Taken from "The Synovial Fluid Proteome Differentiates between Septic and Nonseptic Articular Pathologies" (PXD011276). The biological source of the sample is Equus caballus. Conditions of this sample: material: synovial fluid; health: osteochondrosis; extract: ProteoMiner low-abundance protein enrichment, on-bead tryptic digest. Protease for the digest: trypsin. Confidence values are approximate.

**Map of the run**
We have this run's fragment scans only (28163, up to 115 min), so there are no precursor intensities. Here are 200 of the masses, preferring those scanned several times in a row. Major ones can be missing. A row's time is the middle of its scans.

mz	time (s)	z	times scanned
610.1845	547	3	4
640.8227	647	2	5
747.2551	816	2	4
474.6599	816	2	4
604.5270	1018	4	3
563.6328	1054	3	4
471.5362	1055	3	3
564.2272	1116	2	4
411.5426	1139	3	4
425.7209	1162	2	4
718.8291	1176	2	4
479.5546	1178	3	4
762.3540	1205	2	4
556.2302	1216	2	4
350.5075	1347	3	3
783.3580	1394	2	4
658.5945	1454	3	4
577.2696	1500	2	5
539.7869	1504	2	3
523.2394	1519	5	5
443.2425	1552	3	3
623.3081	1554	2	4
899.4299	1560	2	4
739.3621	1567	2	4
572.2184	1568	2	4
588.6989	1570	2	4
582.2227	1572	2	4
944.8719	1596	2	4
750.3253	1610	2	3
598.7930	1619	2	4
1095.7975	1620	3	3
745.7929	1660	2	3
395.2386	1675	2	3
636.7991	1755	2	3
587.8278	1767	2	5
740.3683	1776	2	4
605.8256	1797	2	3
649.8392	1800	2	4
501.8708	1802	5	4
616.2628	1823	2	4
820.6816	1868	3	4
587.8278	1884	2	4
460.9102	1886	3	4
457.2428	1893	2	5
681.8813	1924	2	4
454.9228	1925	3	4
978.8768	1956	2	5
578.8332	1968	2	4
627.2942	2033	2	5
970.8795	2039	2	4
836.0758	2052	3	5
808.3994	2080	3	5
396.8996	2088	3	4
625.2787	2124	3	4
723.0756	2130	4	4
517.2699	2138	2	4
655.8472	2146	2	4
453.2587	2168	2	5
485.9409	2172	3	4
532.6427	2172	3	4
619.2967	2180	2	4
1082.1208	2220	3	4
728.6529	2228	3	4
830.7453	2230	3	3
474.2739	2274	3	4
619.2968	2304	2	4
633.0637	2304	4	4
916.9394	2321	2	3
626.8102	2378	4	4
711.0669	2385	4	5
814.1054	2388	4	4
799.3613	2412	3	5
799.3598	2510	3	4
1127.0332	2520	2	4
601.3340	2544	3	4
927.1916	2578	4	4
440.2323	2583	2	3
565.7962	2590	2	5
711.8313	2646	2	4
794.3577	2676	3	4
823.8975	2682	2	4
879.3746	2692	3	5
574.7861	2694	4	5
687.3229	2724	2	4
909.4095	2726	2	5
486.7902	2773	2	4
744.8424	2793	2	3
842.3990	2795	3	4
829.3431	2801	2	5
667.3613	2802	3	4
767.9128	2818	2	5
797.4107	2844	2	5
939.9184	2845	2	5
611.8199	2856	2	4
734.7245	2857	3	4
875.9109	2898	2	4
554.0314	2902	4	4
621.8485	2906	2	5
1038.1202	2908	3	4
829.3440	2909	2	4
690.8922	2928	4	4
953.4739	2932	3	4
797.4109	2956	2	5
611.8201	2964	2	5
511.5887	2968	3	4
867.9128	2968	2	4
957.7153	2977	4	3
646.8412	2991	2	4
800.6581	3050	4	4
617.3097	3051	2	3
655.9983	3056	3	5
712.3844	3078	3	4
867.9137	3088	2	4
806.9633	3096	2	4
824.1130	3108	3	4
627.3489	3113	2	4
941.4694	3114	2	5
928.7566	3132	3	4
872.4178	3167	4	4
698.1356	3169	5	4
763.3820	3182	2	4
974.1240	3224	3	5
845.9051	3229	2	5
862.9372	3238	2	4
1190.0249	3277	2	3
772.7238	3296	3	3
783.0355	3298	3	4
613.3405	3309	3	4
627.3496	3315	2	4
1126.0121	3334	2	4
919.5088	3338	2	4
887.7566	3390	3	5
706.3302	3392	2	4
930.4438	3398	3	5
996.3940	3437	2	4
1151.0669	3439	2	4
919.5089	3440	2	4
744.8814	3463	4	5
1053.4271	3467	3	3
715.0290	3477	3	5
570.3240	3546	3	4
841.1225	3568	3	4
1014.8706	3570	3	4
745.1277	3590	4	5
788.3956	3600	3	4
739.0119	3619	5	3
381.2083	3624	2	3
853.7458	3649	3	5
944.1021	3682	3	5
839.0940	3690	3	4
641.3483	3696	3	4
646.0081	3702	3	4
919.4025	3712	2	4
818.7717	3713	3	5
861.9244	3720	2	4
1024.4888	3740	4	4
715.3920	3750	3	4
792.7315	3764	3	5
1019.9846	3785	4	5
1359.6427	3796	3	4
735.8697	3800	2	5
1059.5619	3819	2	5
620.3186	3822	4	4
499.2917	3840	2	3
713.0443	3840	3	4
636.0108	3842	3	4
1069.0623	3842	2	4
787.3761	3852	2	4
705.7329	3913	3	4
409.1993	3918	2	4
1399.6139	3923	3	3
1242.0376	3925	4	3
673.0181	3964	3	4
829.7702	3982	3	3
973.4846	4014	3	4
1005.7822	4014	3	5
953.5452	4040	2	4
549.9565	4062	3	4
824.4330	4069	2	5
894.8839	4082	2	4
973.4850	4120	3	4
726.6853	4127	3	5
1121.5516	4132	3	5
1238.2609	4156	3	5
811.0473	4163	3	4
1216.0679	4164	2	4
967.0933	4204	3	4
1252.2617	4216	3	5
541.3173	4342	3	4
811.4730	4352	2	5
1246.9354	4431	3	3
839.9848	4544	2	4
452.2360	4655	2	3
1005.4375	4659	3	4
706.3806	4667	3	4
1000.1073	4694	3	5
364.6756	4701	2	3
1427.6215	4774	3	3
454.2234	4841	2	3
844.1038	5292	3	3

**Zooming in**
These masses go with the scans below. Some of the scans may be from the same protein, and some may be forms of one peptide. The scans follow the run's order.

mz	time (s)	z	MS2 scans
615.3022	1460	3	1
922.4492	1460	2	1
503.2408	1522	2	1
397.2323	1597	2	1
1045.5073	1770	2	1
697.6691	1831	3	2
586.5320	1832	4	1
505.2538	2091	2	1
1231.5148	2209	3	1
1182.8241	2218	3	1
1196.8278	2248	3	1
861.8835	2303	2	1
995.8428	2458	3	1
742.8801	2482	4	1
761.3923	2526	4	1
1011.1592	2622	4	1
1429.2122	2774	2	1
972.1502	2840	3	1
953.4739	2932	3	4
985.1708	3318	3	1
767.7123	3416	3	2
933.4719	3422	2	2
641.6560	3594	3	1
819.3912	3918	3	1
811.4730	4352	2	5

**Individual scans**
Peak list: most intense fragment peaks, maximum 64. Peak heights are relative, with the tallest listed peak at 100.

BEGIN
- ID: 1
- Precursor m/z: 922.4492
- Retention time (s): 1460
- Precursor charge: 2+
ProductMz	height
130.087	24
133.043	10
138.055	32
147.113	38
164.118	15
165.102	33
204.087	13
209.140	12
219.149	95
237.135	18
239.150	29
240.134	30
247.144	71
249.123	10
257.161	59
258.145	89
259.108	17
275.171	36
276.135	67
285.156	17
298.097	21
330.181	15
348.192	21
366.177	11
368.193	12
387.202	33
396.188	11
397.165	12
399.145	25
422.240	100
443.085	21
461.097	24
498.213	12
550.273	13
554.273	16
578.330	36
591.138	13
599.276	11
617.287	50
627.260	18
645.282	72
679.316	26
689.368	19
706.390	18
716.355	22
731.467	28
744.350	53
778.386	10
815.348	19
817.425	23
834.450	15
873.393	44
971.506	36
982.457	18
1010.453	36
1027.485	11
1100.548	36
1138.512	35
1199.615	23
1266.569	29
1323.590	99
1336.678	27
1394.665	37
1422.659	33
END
Identified fragments: 147.113 is y1+, 275.171 is y2+, 422.240 is y3+, 578.330 is y5+, 706.390 is y6+, 834.450 is y7+, 971.506 is y8+, 1100.548 is y9+, 1199.615 is y10+, 1336.678 is y11+, 247.144 is b2+, 348.192 is b3+, 645.282 is b5+, 744.350 is b6+, 873.393 is b7+, 1010.453 is b8+, 1138.512 is b9+, 1266.569 is b10+, 1323.590 is b11+, 1422.659 is b12+, 130.087 is y1-NH3+, 257.161 is y2-H2O+, 258.145 is y2-NH3+, 689.368 is y6-NH3+, 817.425 is y7-NH3+, 330.181 is b3-H2O+, 219.149 is a2+, 617.287 is a5+, 716.355 is a6+, 982.457 is a8+, 1394.665 is a12+, 209.140 is int(HV-CO), 237.135 is int(HV), 249.123 is int(FT), 276.135 is int(FQ), 285.156 is int(QGV), 298.097 is int(C(+57.02)H), 366.177 is int(HVE), 397.165 is int(C(+57.02)HV), 399.145 is int(TC(+57.02)H), 498.213 is int(TC(+57.02)HV), 133.043 is imm. C(cam)
Putative peptide: VFTC(+57.02)HVEHQQGVFQK
Confidence: secure, 99%
Protein: Ig mu chain C region (IGHM, A0A3Q2H908)

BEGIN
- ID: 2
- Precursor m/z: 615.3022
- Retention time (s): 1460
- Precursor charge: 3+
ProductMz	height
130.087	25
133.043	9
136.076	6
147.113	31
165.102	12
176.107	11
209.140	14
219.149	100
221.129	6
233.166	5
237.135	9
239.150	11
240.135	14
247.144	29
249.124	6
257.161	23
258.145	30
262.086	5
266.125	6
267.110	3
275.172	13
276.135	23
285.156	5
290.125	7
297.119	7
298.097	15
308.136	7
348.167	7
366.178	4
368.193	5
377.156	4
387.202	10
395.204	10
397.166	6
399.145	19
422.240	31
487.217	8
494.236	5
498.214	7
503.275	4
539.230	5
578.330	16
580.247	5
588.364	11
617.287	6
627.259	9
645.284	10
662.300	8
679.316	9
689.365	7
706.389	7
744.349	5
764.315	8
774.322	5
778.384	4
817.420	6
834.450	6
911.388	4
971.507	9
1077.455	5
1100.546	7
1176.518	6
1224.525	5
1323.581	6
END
The same neutral mass as scan 1, at another charge and at about the same time. Shared peaks include scan 1's y1+, y2+, y3+, y5+, y6+, y7+, y8+ and y9+.
Identified fragments: 147.113 is y1+, 275.172 is y2+, 422.240 is y3+, 578.330 is y5+, 706.389 is y6+, 834.450 is y7+, 971.507 is y8+, 1100.546 is y9+, 247.144 is b2+, 645.284 is b5+, 744.349 is b6+, 1323.581 is b11+, 662.300 is b11++, 130.087 is y1-NH3+, 257.161 is y2-H2O+, 258.145 is y2-NH3+, 689.365 is y6-NH3+, 817.420 is y7-NH3+, 219.149 is a2+, 617.287 is a5+, 209.140 is int(HV-CO), 221.129 is int(FT-CO), 237.135 is int(HV), 249.124 is int(FT), 262.086 is int(TC(+57.02)), 266.125 is int(HQ), 267.110 is int(EH), 276.135 is int(FQ), 285.156 is int(QGV), 298.097 is int(C(+57.02)H), 348.167 is int(HVE-H2O), 366.178 is int(HVE), 397.166 is int(C(+57.02)HV), 399.145 is int(TC(+57.02)H), 494.236 is int(VEHQ), 498.214 is int(TC(+57.02)HV), 133.043 is imm. C(cam)
Putative peptide: VFTC(+57.02)HVEHQQGVFQK
Confidence: secure, 99%
Protein: Ig mu chain C region (IGHM, A0A3Q2H908)

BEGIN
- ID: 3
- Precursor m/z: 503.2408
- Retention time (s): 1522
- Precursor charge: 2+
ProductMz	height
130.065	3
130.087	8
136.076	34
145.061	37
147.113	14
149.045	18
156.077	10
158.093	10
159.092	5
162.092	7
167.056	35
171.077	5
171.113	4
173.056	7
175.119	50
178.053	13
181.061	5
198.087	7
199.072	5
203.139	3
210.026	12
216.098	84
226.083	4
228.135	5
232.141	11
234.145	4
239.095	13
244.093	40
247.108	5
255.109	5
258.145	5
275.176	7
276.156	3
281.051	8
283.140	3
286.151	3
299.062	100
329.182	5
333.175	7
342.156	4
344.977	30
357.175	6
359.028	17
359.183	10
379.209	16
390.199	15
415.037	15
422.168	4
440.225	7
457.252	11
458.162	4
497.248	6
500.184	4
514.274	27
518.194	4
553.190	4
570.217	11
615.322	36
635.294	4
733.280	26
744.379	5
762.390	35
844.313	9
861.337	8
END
Identified fragments: 175.119 is y1+, 457.252 is y4+, 514.274 is y5+, 615.322 is y6+, 762.390 is y7+, 173.056 is b1+, 244.093 is b2+, 158.093 is y1-NH3+, 286.151 is y2-NH3+, 440.225 is y4-NH3+, 497.248 is y5-NH3+, 744.379 is y7-H2O+, 226.083 is b2-H2O+, 145.061 is a1+, 216.098 is a2+, 283.140 is int(PGQ)
Putative peptide: (+57.02)-DAFTGPGQR
Confidence: favoured, 80%
Close rivals: D(+57.02)AFTGPGQR (outside chance, 5%)
Same sequence; the site is what is uncertain.
Protein: Ig mu chain C region (IGHM, A0A3Q2H908)

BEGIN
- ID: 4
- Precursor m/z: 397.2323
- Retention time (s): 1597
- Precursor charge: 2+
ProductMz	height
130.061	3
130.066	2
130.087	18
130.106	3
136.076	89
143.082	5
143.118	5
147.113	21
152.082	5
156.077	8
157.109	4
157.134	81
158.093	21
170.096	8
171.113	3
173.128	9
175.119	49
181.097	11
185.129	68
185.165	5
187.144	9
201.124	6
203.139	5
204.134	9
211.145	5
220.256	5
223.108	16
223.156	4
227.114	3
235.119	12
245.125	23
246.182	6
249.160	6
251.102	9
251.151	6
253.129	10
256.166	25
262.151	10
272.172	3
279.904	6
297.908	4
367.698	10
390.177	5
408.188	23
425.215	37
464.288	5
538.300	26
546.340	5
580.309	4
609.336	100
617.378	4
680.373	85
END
Identified fragments: 175.119 is y1+, 262.151 is y2+, 425.215 is y3+, 538.300 is y4+, 609.336 is y5+, 680.373 is y6+, 185.129 is b2+, 256.166 is b3+, 157.109 is y1-H2O+, 158.093 is y1-NH3+, 245.125 is y2-NH3+, 408.188 is y3-NH3+, 157.134 is a2+, 143.082 is int(AA), 223.108 is int(YS-CO), 251.102 is int(YS), 136.076 is imm. Y
Putative peptide: IAALYSR
Confidence: secure, 99%
Protein: Coagulation factor XII (F12, F7DGR1)

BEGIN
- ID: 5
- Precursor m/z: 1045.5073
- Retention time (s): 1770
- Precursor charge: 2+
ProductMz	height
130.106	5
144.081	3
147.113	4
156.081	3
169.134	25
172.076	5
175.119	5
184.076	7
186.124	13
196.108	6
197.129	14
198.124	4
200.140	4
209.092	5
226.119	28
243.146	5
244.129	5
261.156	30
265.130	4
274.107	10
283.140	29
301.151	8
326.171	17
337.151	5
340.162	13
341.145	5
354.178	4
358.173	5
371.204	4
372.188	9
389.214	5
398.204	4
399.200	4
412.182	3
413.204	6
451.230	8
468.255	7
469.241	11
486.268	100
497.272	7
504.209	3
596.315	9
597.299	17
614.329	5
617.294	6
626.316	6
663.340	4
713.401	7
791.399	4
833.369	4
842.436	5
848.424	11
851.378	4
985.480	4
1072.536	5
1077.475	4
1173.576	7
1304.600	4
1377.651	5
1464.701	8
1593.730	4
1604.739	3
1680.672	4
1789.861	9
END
Identified fragments: 147.113 is y1+, 261.156 is y2+, 389.214 is y3+, 486.268 is y4+, 614.329 is y5+, 713.401 is y6+, 842.436 is y7+, 1072.536 is y9+, 1173.576 is y10+, 1464.701 is y13+, 1593.730 is y14+, 1789.861 is y16+, 301.151 is b3+, 398.204 is b4+, 497.272 is b5+, 626.316 is b6+, 1604.739 is b15+, 243.146 is y2-H2O+, 244.129 is y2-NH3+, 371.204 is y3-H2O+, 372.188 is y3-NH3+, 468.255 is y4-H2O+, 469.241 is y4-NH3+, 597.299 is y5-NH3+, 283.140 is b3-H2O+, 169.134 is int(PV-CO), 186.124 is int(GK), 197.129 is int(PV), 198.124 is int(QP-CO), 226.119 is int(QP), 326.171 is int(PVE), 340.162 is int(PQN), 354.178 is int(QPQ), 413.204 is int(PVES), 617.294 is int(PVESGF)
Putative peptide: DGKPVESGFTTEEVQPQNK
Confidence: secure, 99%
Protein: Ig mu chain C region (IGHM, A0A3Q2H908)

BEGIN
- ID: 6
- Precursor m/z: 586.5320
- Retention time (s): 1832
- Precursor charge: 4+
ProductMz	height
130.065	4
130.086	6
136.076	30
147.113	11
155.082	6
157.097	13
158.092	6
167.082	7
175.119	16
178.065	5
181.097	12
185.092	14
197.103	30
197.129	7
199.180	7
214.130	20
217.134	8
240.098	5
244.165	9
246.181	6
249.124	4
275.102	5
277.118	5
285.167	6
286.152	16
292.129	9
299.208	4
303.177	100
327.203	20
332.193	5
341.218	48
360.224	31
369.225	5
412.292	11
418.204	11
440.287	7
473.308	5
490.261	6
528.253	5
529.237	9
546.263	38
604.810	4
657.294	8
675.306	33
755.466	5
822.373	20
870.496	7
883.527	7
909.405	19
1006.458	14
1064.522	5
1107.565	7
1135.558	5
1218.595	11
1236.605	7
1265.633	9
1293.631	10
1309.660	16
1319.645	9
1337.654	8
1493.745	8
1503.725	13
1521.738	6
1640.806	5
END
Identified fragments: 175.119 is y1+, 303.177 is y2+, 418.204 is y3+, 546.263 is y4+, 675.306 is y5+, 822.373 is y6+, 909.405 is y7+, 1006.458 is y8+, 214.130 is b2+, 1064.522 is b9+, 1135.558 is b10+, 1236.605 is b11+, 1337.654 is b12+, 1521.738 is b14+, 158.092 is y1-NH3+, 285.167 is y2-H2O+, 286.152 is y2-NH3+, 528.253 is y4-H2O+, 529.237 is y4-NH3+, 657.294 is y5-H2O+, 197.103 is b2-NH3+, 1218.595 is b11-H2O+, 1319.645 is b12-H2O+, 1503.725 is b14-H2O+, 1107.565 is a10+, 1309.660 is a12+, 1493.745 is a14+, 155.082 is int(PG), 157.097 is int(PS-CO), 167.082 is int(PS-H2O), 185.092 is int(PS), 249.124 is int(FE-CO), 277.118 is int(FE)
Putative peptide: GRPGPRPWC(+57.02)ATTPSFEQDQR
Confidence: secure, 99%
Protein: Coagulation factor XII (F12, F7DGR1)

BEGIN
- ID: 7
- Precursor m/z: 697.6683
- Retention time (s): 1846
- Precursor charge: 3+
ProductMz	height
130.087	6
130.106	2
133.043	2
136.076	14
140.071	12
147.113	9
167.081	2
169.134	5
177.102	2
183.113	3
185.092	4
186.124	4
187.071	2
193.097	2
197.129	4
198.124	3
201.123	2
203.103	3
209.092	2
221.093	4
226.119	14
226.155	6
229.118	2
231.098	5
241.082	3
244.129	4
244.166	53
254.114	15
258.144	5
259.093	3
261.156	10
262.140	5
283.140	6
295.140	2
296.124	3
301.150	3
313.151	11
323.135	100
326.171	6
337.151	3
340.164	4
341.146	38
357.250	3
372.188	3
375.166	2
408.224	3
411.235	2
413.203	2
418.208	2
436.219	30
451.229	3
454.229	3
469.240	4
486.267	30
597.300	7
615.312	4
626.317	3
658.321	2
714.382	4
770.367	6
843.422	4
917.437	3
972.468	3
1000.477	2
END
Relative to scan 5, the neutral mass is about 0.98 Da heavier. Recurring here: scan 5's b3+, b6+, y1+, y2+ and y4+. Shifted by that mass: scan 5's y5+ to 615.312, y6+ to 714.382, y7+ to 843.422.
Identified fragments: 147.113 is y1+, 261.156 is y2+, 486.267 is y4+, 615.312 is y5+, 714.382 is y6+, 843.422 is y7+, 972.468 is y8+, 301.150 is b3+, 626.317 is b6+, 770.367 is b8+, 917.437 is b9+, 130.087 is y1-NH3+, 244.129 is y2-NH3+, 372.188 is y3-NH3+, 469.240 is y4-NH3+, 283.140 is b3-H2O+, 1000.477 is b10-H2O+, 326.171 is int(PVE), 340.164 is int(PQN), 413.203 is int(PVES), 454.229 is int(VQ(+0.98)PQ)
Putative peptide: DGKPVESGFTTEEVQ(+0.98)PQNK
Confidence: secure, 98%
Protein: Ig mu chain C region (IGHM, A0A3Q2H908)

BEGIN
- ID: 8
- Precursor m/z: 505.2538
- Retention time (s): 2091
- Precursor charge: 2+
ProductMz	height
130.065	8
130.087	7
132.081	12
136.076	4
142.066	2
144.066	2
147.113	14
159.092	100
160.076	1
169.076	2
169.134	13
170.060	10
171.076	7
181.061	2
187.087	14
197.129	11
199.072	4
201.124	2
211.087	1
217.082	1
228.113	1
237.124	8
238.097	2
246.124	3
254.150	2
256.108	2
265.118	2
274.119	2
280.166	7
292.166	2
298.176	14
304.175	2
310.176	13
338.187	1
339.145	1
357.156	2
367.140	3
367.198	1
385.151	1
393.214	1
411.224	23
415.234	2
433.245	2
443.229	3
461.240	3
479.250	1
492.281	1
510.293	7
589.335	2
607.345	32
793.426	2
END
Identified fragments: 147.113 is y1+, 310.176 is y2+, 411.224 is y3+, 510.293 is y4+, 607.345 is y5+, 304.175 is y5++, 793.426 is y6+, 217.082 is b2+, 130.087 is y1-NH3+, 292.166 is y2-H2O+, 393.214 is y3-H2O+, 492.281 is y4-H2O+, 589.335 is y5-H2O+, 199.072 is b2-H2O+, 385.151 is b3-H2O+, 169.134 is int(PV-CO), 197.129 is int(PV), 201.124 is int(VT), 237.124 is int(TY-CO), 246.124 is int(SW-CO), 256.108 is int(SW-H2O), 265.118 is int(TY), 274.119 is int(SW), 280.166 is int(PVT-H2O), 298.176 is int(PVT), 461.240 is int(PVTY), 136.076 is imm. Y, 159.092 is imm. W
Putative peptide: ESWPVTYK
Confidence: secure, 99%
Protein: Ig mu chain C region (IGHM, A0A3Q2H908)

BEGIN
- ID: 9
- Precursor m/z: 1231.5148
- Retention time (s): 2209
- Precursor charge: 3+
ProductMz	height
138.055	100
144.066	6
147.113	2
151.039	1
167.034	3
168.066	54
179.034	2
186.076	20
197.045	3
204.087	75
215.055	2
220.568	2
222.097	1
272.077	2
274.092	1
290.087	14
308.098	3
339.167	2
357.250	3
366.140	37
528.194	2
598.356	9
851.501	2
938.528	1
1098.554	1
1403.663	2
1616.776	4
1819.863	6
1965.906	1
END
Identified fragments: 147.113 is y1+, 357.250 is y3+, 851.501 is y8+, 938.528 is y9+, 1098.554 is y10+, 1403.663 is y13+, 138.055 is HexNAc fragment oxonium, 144.066 is HexNAc fragment oxonium, 168.066 is HexNAc-2H2O oxonium, 186.076 is HexNAc-H2O oxonium, 204.087 is HexNAc oxonium, 290.087 is NeuGc-H2O oxonium, 308.098 is NeuGc oxonium, 366.140 is HexHexNAc oxonium, 528.194 is Hex2HexNAc oxonium, 1616.776 is Y0+, 1819.863 is Y1+, 1965.906 is Y1+Fuc+
Putative peptide: N(+2075.73)VSSMC(+57.02)SPNSPVPIK
Confidence: probable, 90%
Protein: Ig mu chain C region (IGHM, A0A3Q2H908)

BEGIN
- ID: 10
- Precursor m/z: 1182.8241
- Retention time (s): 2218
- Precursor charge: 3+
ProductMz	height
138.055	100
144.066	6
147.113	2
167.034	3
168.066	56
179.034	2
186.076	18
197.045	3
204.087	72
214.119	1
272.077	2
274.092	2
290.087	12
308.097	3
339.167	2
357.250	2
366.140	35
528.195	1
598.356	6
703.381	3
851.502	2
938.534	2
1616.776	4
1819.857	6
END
Identified fragments: 147.113 is y1+, 357.250 is y3+, 851.502 is y8+, 938.534 is y9+, 214.119 is b2+, 138.055 is HexNAc fragment oxonium, 144.066 is HexNAc fragment oxonium, 168.066 is HexNAc-2H2O oxonium, 186.076 is HexNAc-H2O oxonium, 204.087 is HexNAc oxonium, 290.087 is NeuGc-H2O oxonium, 308.097 is NeuGc oxonium, 366.140 is HexHexNAc oxonium, 528.195 is Hex2HexNAc oxonium, 1616.776 is Y0+, 1819.857 is Y1+
Putative peptide: N(+1929.67)VSSMC(+57.02)SPNSPVPIK
Confidence: probable, 90%
Protein: Ig mu chain C region (IGHM, A0A3Q2H908)

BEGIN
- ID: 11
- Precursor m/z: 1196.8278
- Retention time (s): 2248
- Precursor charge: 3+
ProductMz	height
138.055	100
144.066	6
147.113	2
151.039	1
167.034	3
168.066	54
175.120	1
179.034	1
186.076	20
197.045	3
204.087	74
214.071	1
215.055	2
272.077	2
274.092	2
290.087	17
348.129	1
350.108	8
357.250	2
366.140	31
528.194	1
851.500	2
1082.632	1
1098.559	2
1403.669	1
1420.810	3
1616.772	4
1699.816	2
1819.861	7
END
Identified fragments: 147.113 is y1+, 357.250 is y3+, 851.500 is y8+, 1098.559 is y10+, 1403.669 is y13+, 138.055 is HexNAc fragment oxonium, 144.066 is HexNAc fragment oxonium, 168.066 is HexNAc-2H2O oxonium, 186.076 is HexNAc-H2O oxonium, 204.087 is HexNAc oxonium, 366.140 is HexHexNAc oxonium, 528.194 is Hex2HexNAc oxonium, 1616.772 is Y0+, 1819.861 is Y1+
Putative peptide: NVSSMC(+57.02)SPNSPVPIK, glycosylated (about 1972 Da of glycan, composition uncertain)
Confidence: probable, 90%
Protein: Ig mu chain C region (IGHM, A0A3Q2H908)

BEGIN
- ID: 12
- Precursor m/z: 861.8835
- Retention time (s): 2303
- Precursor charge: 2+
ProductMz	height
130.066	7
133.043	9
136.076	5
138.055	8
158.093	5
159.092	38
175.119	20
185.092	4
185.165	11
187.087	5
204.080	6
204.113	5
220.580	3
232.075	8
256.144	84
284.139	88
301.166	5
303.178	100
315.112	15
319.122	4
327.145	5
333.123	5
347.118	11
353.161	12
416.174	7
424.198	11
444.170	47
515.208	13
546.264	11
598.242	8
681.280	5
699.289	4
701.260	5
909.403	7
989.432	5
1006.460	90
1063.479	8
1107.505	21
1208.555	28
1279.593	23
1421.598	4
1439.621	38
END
Relative to scan 6, the neutral mass is about 620.35 Da lighter. Recurring here: that scan's y1+, y2+, y4+, y7+ and y8+. Moved by the same mass: that scan's b9+ to 444.170 (b3+ here), b10+ to 515.208 (b4+ here).
Identified fragments: 175.119 is y1+, 303.178 is y2+, 546.264 is y4+, 909.403 is y7+, 1006.460 is y8+, 1107.505 is y9+, 1208.555 is y10+, 1279.593 is y11+, 1439.621 is y12+, 284.139 is b2+, 444.170 is b3+, 515.208 is b4+, 158.093 is y1-NH3+, 989.432 is y8-NH3+, 598.242 is b5-H2O+, 699.289 is b6-H2O+, 256.144 is a2+, 416.174 is a3+, 185.092 is int(PS), 204.080 is int(C(+57.02)A-CO), 232.075 is int(C(+57.02)A), 315.112 is int(C(+57.02)AT-H2O), 319.122 is int(WC(+57.02)-CO), 333.123 is int(C(+57.02)AT), 347.118 is int(WC(+57.02)), 133.043 is imm. C(cam), 159.092 is imm. W
Putative peptide: PWC(+57.02)ATTPSFEQDQR
Confidence: secure, 99%
Protein: Coagulation factor XII (F12, F7DGR1)

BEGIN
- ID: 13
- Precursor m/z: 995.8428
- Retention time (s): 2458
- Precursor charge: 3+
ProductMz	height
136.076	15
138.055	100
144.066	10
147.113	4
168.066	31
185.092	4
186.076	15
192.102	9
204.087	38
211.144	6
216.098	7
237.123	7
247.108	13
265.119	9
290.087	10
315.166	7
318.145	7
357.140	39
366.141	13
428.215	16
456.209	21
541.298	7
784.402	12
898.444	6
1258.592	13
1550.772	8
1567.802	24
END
Identified fragments: 147.113 is y1+, 784.402 is y7+, 898.444 is y8+, 1258.592 is y11+, 1567.802 is y14+, 265.119 is b2+, 315.166 is y6-H2O++, 1550.772 is y14-NH3+, 247.108 is b2-H2O+, 318.145 is b3-H2O+, 237.123 is a2+, 357.140 is int(PSGD), 456.209 is int(PSGDV), 136.076 is imm. Y
Putative peptide: YTASSQVLLPSGDVPLVC(+57.02)TVNHSNGNKK
Confidence: uncertain, 60%
Protein: Ig mu chain C region (IGHM, A0A3Q2H908), if the peptide is right

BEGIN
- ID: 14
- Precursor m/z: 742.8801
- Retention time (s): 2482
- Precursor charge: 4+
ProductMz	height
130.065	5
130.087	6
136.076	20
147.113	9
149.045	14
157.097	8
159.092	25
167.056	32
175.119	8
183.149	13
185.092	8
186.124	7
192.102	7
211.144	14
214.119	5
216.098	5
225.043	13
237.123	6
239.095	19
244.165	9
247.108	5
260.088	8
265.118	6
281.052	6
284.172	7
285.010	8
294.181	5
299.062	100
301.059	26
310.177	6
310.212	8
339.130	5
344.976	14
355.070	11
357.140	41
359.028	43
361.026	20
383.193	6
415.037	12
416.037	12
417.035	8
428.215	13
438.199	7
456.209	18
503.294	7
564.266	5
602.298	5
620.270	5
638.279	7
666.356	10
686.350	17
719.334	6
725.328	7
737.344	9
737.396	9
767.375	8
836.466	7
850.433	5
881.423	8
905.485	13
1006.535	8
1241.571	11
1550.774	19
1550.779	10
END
Identified fragments: 147.113 is y1+, 767.375 is y7+, 881.423 is y8+, 1241.571 is y11+, 1550.774 is y14+, 265.118 is b2+, 638.279 is b6+, 737.344 is b7+, 850.433 is b8+, 130.087 is y1-NH3+, 247.108 is b2-H2O+, 620.270 is b6-H2O+, 719.334 is b7-H2O+, 237.123 is a2+, 136.076 is imm. Y
Putative peptide: YTASSQVLLPSGDVPLVC(+57.02)TVNHSN(-17.03)GNKK
Confidence: outside chance, 20%
Close rivals: YTASSQVLLPSGDVPLVC(+57.02)TVNHSNGN(-17.03)KK (outside chance, 20%)
Same sequence; the site is what is uncertain.
Protein: Ig mu chain C region (IGHM, A0A3Q2H908), if the peptide is right

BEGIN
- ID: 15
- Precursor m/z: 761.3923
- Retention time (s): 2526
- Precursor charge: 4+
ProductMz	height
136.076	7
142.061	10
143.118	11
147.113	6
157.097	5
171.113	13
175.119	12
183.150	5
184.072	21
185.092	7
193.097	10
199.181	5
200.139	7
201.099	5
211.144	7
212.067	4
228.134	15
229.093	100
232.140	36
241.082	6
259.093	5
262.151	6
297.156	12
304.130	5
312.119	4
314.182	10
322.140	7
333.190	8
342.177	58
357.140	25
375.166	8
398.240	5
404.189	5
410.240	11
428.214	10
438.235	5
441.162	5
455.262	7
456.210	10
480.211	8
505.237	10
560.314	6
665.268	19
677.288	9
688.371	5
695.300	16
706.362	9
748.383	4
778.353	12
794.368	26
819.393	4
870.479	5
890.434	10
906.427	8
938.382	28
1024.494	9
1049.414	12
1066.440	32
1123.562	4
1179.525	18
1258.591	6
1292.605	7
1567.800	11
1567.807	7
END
Identified fragments: 147.113 is y1+, 560.314 is y5+, 1258.591 is y11+, 1567.800 is y14+, 706.362 is y27++++, 322.140 is b2+, 480.211 is b4+, 695.300 is b6+, 794.368 is b7+, 304.130 is b2-H2O+, 375.166 is b3-H2O+, 677.288 is b6-H2O+, 193.097 is a1+, 136.076 is imm. Y
Putative peptide: (+57.02)-YTASSQVLLPSGDVPLVC(+57.02)TVNHSNGNKK
Confidence: uncertain, 40%
Protein: Ig mu chain C region (IGHM, A0A3Q2H908), if the peptide is right

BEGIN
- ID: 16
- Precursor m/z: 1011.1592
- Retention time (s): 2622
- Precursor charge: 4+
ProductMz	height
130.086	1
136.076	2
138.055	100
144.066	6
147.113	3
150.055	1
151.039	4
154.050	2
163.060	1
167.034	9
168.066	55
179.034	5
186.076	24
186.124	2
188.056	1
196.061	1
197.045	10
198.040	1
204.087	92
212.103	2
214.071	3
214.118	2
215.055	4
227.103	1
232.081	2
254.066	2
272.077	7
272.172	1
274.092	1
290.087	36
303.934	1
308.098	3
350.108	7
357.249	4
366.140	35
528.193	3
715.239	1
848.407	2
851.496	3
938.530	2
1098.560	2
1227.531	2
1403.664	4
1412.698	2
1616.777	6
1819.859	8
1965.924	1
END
Identified fragments: 147.113 is y1+, 357.249 is y3+, 851.496 is y8+, 938.530 is y9+, 1098.560 is y10+, 1403.664 is y13+, 214.118 is b2+, 130.086 is y1-NH3+, 186.124 is a2+, 138.055 is HexNAc fragment oxonium, 144.066 is HexNAc fragment oxonium, 168.066 is HexNAc-2H2O oxonium, 186.076 is HexNAc-H2O oxonium, 204.087 is HexNAc oxonium, 290.087 is NeuGc-H2O oxonium, 308.098 is NeuGc oxonium, 366.140 is HexHexNAc oxonium, 528.193 is Hex2HexNAc oxonium, 1616.777 is Y0+, 1819.859 is Y1+, 1965.924 is Y1+Fuc+, 212.103 is int(PN)
Putative peptide: N(+2423.85)VSSMC(+57.02)SPNSPVPIK picked at isotope +1
Confidence: probable, 90%
Protein: Ig mu chain C region (IGHM, A0A3Q2H908)

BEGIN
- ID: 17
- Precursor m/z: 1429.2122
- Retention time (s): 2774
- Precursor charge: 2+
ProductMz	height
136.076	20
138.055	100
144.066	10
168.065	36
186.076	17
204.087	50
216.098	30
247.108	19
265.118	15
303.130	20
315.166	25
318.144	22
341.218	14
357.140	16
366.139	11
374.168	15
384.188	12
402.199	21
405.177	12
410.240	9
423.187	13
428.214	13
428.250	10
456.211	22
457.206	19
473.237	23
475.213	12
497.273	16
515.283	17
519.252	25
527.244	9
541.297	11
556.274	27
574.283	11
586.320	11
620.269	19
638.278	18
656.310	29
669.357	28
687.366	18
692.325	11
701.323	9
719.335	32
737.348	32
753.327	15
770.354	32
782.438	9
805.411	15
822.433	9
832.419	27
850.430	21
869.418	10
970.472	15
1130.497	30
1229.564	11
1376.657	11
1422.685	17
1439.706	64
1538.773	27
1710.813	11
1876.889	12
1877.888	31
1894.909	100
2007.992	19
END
Identified fragments: 519.252 is y5+, 656.310 is y6+, 770.354 is y7+, 869.418 is y8+, 970.472 is y9+, 1130.497 is y10+, 1229.564 is y11+, 1439.706 is y13+, 1538.773 is y14+, 1710.813 is y16+, 1894.909 is y18+, 2007.992 is y19+, 265.118 is b2+, 423.187 is b4+, 638.278 is b6+, 737.348 is b7+, 850.430 is b8+, 753.327 is y7-NH3+, 1422.685 is y13-NH3+, 1876.889 is y18-H2O+, 1877.888 is y18-NH3+, 247.108 is b2-H2O+, 318.144 is b3-H2O+, 405.177 is b4-H2O+, 620.269 is b6-H2O+, 719.335 is b7-H2O+, 832.419 is b8-H2O+, 822.433 is a8+, 216.098 is int(SQ), 303.130 is int(SSQ), 315.166 is int(SQV), 341.218 is int(QVL), 357.140 is int(PSGD), 374.168 is int(ASSQ), 402.199 is int(SSQV), 428.250 is int(SQVL), 456.211 is int(PSGDV), 136.076 is imm. Y
Putative peptide: YTASSQVLLPSGDVPLVC(+57.02)TVNHSNGNK
Confidence: secure, 99%
Protein: Ig mu chain C region (IGHM, A0A3Q2H908)

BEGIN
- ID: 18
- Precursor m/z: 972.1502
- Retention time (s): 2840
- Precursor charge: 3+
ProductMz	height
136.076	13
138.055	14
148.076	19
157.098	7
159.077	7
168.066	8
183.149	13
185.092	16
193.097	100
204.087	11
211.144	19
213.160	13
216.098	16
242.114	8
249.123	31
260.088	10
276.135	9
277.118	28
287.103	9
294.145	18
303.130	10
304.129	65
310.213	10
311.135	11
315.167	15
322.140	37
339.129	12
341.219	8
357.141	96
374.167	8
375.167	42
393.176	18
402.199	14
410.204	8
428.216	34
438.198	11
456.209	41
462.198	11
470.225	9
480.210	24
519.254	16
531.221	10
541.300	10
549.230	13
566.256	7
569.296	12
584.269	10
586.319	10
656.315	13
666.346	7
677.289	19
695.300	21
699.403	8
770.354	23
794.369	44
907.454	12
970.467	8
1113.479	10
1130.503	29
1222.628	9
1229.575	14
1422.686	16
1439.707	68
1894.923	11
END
Compared with scan 17, this peptide measures about 57.02 Da heavier. The peaks in common include scan 17's y5+, y6+, y7+, y9+, y10+, y11+, y13+ and y18+. Moved by the same mass: scan 17's b2+ to 322.140, b4+ to 480.210, b6+ to 695.300, b7+ to 794.369, b8+ to 907.454.
Identified fragments: 519.254 is y5+, 656.315 is y6+, 770.354 is y7+, 970.467 is y9+, 1130.503 is y10+, 1229.575 is y11+, 1439.707 is y13+, 1894.923 is y18+, 322.140 is b2+, 393.176 is b3+, 480.210 is b4+, 695.300 is b6+, 794.369 is b7+, 907.454 is b8+, 1113.479 is y10-NH3+, 1422.686 is y13-NH3+, 304.129 is b2-H2O+, 375.167 is b3-H2O+, 462.198 is b4-H2O+, 549.230 is b5-H2O+, 677.289 is b6-H2O+, 193.097 is a1+, 294.145 is a2+, 157.098 is int(PS-CO), 159.077 is int(AS), 183.149 is int(LP-CO), 185.092 is int(PS), 211.144 is int(LP), 213.160 is int(VL), 216.098 is int(SQ), 242.114 is int(PSG), 260.088 is int(SGD), 303.130 is int(SSQ), 310.213 is int(VPL), 315.167 is int(SQV), 341.219 is int(QVL), 357.141 is int(PSGD), 374.167 is int(ASSQ), 402.199 is int(SSQV), 456.209 is int(PSGDV), 136.076 is imm. Y
Putative peptide: (+57.02)-YTASSQVLLPSGDVPLVC(+57.02)TVNHSNGNK
Confidence: favoured, 75%
Protein: Ig mu chain C region (IGHM, A0A3Q2H908), if the peptide is right

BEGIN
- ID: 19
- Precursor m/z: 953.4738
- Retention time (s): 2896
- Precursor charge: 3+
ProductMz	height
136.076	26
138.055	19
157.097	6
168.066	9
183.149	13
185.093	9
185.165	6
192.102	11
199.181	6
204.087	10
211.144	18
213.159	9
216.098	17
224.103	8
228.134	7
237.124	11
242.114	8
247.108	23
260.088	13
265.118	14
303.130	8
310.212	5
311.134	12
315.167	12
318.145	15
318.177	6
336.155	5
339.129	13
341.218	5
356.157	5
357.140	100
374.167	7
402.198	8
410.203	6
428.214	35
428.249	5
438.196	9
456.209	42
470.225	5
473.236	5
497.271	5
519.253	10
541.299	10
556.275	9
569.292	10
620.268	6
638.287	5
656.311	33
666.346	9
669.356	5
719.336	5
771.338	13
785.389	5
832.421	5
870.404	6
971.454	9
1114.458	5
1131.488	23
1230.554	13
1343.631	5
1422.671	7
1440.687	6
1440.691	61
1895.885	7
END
Relative to scan 17, this peptide measures about 0.99 Da heavier. The peaks in common include that scan's b2+, y5+ and y6+. Moved by the same mass: scan 17's y7+ to 771.338, y8+ to 870.404, y9+ to 971.454, y10+ to 1131.488, y11+ to 1230.554.
Identified fragments: 318.177 is y3+, 519.253 is y5+, 656.311 is y6+, 771.338 is y7+, 870.404 is y8+, 971.454 is y9+, 1131.488 is y10+, 1230.554 is y11+, 1343.631 is y12+, 1440.691 is y13+, 1895.885 is y18+, 265.118 is b2+, 336.155 is b3+, 1114.458 is y10-NH3+, 1422.671 is y13-H2O+, 247.108 is b2-H2O+, 318.145 is b3-H2O+, 620.268 is b6-H2O+, 719.336 is b7-H2O+, 832.421 is b8-H2O+, 237.124 is a2+, 224.103 is int(PSG-H2O), 242.114 is int(PSG), 260.088 is int(SGD), 303.130 is int(SSQ), 310.212 is int(VPL), 315.167 is int(SQV), 341.218 is int(QVL), 357.140 is int(PSGD), 374.167 is int(ASSQ), 402.198 is int(SSQV), 428.249 is int(SQVL), 456.209 is int(PSGDV), 136.076 is imm. Y
Putative peptide: YTASSQVLLPSGDVPLVC(+57.02)TVN(+0.98)HSNGNK
Confidence: secure, 98%
Protein: Ig mu chain C region (IGHM, A0A3Q2H908)

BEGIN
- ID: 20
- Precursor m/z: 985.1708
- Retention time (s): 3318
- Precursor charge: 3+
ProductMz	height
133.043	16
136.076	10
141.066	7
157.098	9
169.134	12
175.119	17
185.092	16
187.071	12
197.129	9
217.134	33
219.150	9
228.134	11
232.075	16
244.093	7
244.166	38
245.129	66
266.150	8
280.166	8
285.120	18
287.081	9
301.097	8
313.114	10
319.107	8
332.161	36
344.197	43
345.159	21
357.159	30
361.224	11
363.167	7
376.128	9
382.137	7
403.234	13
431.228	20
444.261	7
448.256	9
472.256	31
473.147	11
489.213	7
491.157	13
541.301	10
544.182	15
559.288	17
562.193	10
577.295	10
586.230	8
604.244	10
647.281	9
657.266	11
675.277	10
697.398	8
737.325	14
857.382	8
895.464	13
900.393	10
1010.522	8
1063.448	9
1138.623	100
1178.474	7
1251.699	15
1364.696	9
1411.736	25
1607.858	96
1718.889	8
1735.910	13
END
Identified fragments: 244.166 is y2+, 541.301 is y5+, 697.398 is y6+, 1138.623 is y11+, 1251.699 is y12+, 1411.736 is y13+, 1607.858 is y15+, 1735.910 is y16+, 187.071 is b2+, 244.093 is b3+, 491.157 is b5+, 562.193 is b6+, 675.277 is b7+, 1718.889 is y16-NH3+, 313.114 is b4-H2O+, 473.147 is b5-H2O+, 544.182 is b6-H2O+, 657.266 is b7-H2O+, 857.382 is b9-H2O+, 647.281 is a7+, 301.097 is int(SC(+57.02)A-H2O), 319.107 is int(SC(+57.02)A), 332.161 is int(SPF), 344.197 is int(PFV), 345.159 is int(C(+57.02)AL), 357.159 is int(PVC(+57.02)), 376.128 is int(GSC(+57.02)A), 431.228 is int(SPFV), 472.256 is int(PFVQ), 133.043 is imm. C(cam)
Putative peptide: ADGSC(+57.02)ALLSPFVQPVC(+57.02)LPSSAVRPAEPK
Confidence: probable, 90%
Protein: Coagulation factor XII (F12, F7DGR1)

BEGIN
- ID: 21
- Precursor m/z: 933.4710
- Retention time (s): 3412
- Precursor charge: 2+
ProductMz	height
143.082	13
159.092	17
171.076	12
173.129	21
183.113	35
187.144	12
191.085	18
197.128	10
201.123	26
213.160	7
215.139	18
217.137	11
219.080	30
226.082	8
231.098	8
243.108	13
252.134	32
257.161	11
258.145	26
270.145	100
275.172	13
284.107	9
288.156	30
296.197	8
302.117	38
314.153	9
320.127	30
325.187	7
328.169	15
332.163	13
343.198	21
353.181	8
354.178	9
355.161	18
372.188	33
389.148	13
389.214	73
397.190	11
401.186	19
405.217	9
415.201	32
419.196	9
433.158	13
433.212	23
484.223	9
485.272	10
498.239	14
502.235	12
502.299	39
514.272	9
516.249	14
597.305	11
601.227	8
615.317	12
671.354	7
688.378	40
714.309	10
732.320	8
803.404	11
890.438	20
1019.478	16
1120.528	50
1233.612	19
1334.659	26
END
Identified fragments: 275.172 is y2+, 389.214 is y3+, 502.299 is y4+, 688.378 is y5+, 803.404 is y6+, 890.438 is y7+, 1019.478 is y8+, 1120.528 is y9+, 1233.612 is y10+, 1334.659 is y11+, 201.123 is b2+, 288.156 is b3+, 419.196 is b4+, 257.161 is y2-H2O+, 258.145 is y2-NH3+, 372.188 is y3-NH3+, 485.272 is y4-NH3+, 671.354 is y5-NH3+, 183.113 is b2-H2O+, 270.145 is b3-H2O+, 401.186 is b4-H2O+, 514.272 is b5-H2O+, 615.317 is b6-H2O+, 173.129 is a2+, 187.144 is int(LT-CO), 191.085 is int(SM-CO), 197.128 is int(LT-H2O), 215.139 is int(LT), 219.080 is int(SM), 231.098 is int(TE), 243.108 is int(NQ), 302.117 is int(TSM-H2O), 314.153 is int(SML-H2O), 320.127 is int(TSM), 332.163 is int(SML), 389.148 is int(SDW), 415.201 is int(DWL), 433.158 is int(TESD), 433.212 is int(TSML), 159.092 is imm. W
Putative peptide: VTSMLTITESDWLNQK
Confidence: secure, 99%
Protein: Ig mu chain C region (IGHM, A0A3Q2H908)

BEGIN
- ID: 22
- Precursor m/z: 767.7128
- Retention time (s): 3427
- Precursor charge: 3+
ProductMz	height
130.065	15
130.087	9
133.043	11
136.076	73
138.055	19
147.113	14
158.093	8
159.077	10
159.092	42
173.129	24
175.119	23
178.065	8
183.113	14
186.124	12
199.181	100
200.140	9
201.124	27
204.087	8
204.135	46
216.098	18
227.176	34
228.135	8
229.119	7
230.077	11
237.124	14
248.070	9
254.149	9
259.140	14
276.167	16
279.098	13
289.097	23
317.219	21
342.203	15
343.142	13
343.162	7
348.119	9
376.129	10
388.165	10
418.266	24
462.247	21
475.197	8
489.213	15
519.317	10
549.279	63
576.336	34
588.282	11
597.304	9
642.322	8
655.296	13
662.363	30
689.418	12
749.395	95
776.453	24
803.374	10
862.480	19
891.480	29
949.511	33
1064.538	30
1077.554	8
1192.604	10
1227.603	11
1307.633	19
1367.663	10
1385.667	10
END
Identified fragments: 175.119 is y1+, 276.167 is y2+, 462.247 is y3+, 549.279 is y4+, 662.363 is y5+, 749.395 is y6+, 862.480 is y7+, 949.511 is y8+, 1064.538 is y9+, 1227.603 is y10+, 1385.667 is y12+, 201.124 is b2+, 489.213 is b4+, 588.282 is b5+, 803.374 is b7+, 158.093 is y1-NH3+, 259.140 is y2-NH3+, 1367.663 is y12-H2O+, 183.113 is b2-H2O+, 343.142 is b3-H2O+, 173.129 is a2+, 159.077 is int(GT), 200.140 is int(QV-CO), 216.098 is int(TN), 228.135 is int(QV), 248.070 is int(SC(+57.02)), 279.098 is int(YD), 289.097 is int(C(+57.02)Q), 376.129 is int(SC(+57.02)Q), 388.165 is int(C(+57.02)QV), 475.197 is int(SC(+57.02)QV), 133.043 is imm. C(cam), 136.076 is imm. Y, 159.092 is imm. W
Putative peptide: LSC(+57.02)QVTNLGTYDSLSISWTR
Confidence: secure, 99%
Protein: Ig mu chain C region (IGHM, A0A3Q2H908)
Likely co-fragmented peptide: LLDNWDSLGTTLGK, 2+, precursor 766.90. Ions: 147.113 is y1+, 204.135 is y2+, 227.176 is b2+, 317.219 is y3+, 342.203 is b3+, 418.266 is y4+, 519.317 is y5+, 576.336 is y6+, 642.322 is b5+, 689.418 is y7+, 776.453 is y8+, 891.480 is y9+, 1077.554 is y10+

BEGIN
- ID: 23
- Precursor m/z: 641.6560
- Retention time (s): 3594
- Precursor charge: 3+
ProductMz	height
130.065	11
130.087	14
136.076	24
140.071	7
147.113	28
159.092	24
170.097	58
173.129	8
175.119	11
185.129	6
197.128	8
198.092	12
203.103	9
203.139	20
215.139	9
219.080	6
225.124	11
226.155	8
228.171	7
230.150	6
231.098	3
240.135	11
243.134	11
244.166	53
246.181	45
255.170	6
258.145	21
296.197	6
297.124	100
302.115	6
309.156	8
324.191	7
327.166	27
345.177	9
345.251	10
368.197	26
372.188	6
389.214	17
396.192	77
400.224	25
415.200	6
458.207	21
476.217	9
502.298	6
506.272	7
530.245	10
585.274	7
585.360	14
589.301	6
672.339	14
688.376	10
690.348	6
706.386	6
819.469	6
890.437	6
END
Relative to scan 21, this peptide measures about 57.02 Da heavier. Shared peaks include that scan's y3+, y4+, y5+ and y7+. Moved by the same mass: scan 21's b2+ to 258.145, b3+ to 345.177, b4+ to 476.217.
Identified fragments: 147.113 is y1+, 389.214 is y3+, 502.298 is y4+, 688.376 is y5+, 890.437 is y7+, 258.145 is b2+, 345.177 is b3+, 476.217 is b4+, 589.301 is b5+, 690.348 is b6+, 130.087 is y1-NH3+, 372.188 is y3-NH3+, 240.135 is b2-H2O+, 327.166 is b3-H2O+, 458.207 is b4-H2O+, 672.339 is b6-H2O+, 230.150 is a2+, 415.200 is int(DWL), 159.092 is imm. W
Putative peptide: (+57.02)-VTSMLTITESDWLNQK
Confidence: favoured, 70%
Protein: Ig mu chain C region (IGHM, A0A3Q2H908), if the peptide is right

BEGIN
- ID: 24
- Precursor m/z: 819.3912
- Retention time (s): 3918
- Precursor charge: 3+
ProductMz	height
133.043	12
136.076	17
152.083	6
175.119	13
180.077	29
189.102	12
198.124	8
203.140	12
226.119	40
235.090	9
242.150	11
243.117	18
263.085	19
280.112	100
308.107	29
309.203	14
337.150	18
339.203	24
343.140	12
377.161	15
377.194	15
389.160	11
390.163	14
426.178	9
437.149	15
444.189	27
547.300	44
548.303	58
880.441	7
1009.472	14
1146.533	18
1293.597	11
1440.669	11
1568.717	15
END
Identified fragments: 175.119 is y1+, 1009.472 is y7+, 1146.533 is y8+, 1293.597 is y9+, 1440.669 is y10+, 1568.717 is y11+, 308.107 is b2+, 437.149 is b3+, 133.043 is a1+, 280.112 is a2+, 339.203 is int(PQL), 136.076 is imm. Y
Putative peptide: C(+57.02)FEPQLLQFFHENEIWYR
Confidence: secure, 99%
Protein: Coagulation factor XII (F12, F7DGR1)

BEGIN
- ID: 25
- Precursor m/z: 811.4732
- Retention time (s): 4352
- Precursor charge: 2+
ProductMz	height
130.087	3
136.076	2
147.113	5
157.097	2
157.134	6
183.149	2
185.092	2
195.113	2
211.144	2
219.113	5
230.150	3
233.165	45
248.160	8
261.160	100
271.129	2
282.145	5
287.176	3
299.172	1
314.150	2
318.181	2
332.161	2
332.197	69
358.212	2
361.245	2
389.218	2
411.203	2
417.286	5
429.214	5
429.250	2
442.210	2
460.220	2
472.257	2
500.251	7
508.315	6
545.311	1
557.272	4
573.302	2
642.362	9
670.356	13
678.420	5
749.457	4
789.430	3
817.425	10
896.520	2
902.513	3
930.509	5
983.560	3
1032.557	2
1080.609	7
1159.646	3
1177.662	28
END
Identified fragments: 147.113 is y1+, 248.160 is y2+, 361.245 is y3+, 508.315 is y4+, 678.420 is y6+, 749.457 is y7+, 896.520 is y8+, 983.560 is y9+, 1080.609 is y10+, 1177.662 is y11+, 261.160 is b2+, 332.197 is b3+, 130.087 is y1-NH3+, 230.150 is y2-H2O+, 1159.646 is y11-H2O+, 233.165 is a2+, 157.097 is int(PS-CO), 183.149 is int(IP-CO), 185.092 is int(PS), 195.113 is int(PP), 211.144 is int(IP), 219.113 is int(FA), 282.145 is int(PPS), 314.150 is int(PSF-H2O), 318.181 is int(GIF), 332.161 is int(PSF), 389.218 is int(FAGI), 429.214 is int(PPSF), 429.250 is int(FAIP), 460.220 is int(PSFAG), 500.251 is int(PPSFA), 557.272 is int(PPSFAG), 573.302 is int(PSFAGI)
Putative peptide: IFAIPPSFAGIFLTK
Confidence: secure, 99%
Protein: Ig mu chain C region (IGHM, A0A3Q2H908)

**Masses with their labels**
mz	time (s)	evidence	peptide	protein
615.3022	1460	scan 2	VFTC(+57.02)HVEHQQGVFQK	IGHM
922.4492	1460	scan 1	VFTC(+57.02)HVEHQQGVFQK	IGHM
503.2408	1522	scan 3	(+57.02)-DAFTGPGQR (site uncertain)	IGHM
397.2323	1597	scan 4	IAALYSR	F12
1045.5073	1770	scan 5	DGKPVESGFTTEEVQPQNK	IGHM
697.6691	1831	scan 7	DGKPVESGFTTEEVQ(+0.98)PQNK	IGHM
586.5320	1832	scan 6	GRPGPRPWC(+57.02)ATTPSFEQDQR	F12
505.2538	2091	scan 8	ESWPVTYK	IGHM
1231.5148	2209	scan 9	N(+2075.73)VSSMC(+57.02)SPNSPVPIK	IGHM
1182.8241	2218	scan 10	N(+1929.67)VSSMC(+57.02)SPNSPVPIK	IGHM
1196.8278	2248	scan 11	NVSSMC(+57.02)SPNSPVPIK plus an N-glycan near 1972 Da; its composition is open	IGHM
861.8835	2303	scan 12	PWC(+57.02)ATTPSFEQDQR	F12
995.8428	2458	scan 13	YTASSQVLLPSGDVPLVC(+57.02)TVNHSNGNKK (uncertain)	IGHM, if the peptide is right
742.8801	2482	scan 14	YTASSQVLLPSGDVPLVC(+57.02)TVNHSN(-17.03)GNKK (only a guess)	IGHM, if the peptide is right
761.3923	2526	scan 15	(+57.02)-YTASSQVLLPSGDVPLVC(+57.02)TVNHSNGNKK (only a guess)	IGHM, if the peptide is right
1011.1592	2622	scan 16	N(+2423.85)VSSMC(+57.02)SPNSPVPIK picked at isotope +1	IGHM
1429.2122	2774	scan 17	YTASSQVLLPSGDVPLVC(+57.02)TVNHSNGNK	IGHM
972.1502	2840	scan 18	(+57.02)-YTASSQVLLPSGDVPLVC(+57.02)TVNHSNGNK (uncertain)	IGHM, if the peptide is right
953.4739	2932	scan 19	YTASSQVLLPSGDVPLVC(+57.02)TVN(+0.98)HSNGNK	IGHM
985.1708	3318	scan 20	ADGSC(+57.02)ALLSPFVQPVC(+57.02)LPSSAVRPAEPK	F12
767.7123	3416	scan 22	LSC(+57.02)QVTNLGTYDSLSISWTR	IGHM
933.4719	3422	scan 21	VTSMLTITESDWLNQK	IGHM
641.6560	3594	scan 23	(+57.02)-VTSMLTITESDWLNQK (uncertain)	IGHM, if the peptide is right
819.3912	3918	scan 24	C(+57.02)FEPQLLQFFHENEIWYR	F12
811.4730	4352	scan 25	IFAIPPSFAGIFLTK	IGHM

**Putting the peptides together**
- Scans 1, 2, 3, 5, 7, 8, 9, 10, 11, 16, 17, 19, 21, 22 and 25: 9 peptides of Ig mu chain C region (IGHM, A0A3Q2H908). These scans cover residues 196-222, 247-255, 278-365 and 369-388 of its 601 residues. Scans 13, 14, 15, 18 and 23 may belong here too.
- Scans 4, 6, 12, 20 and 24: 5 peptides of Coagulation factor XII (F12, F7DGR1). These scans cover residues 65-84, 135-152, 385-391 and 469-496 of its 615 residues.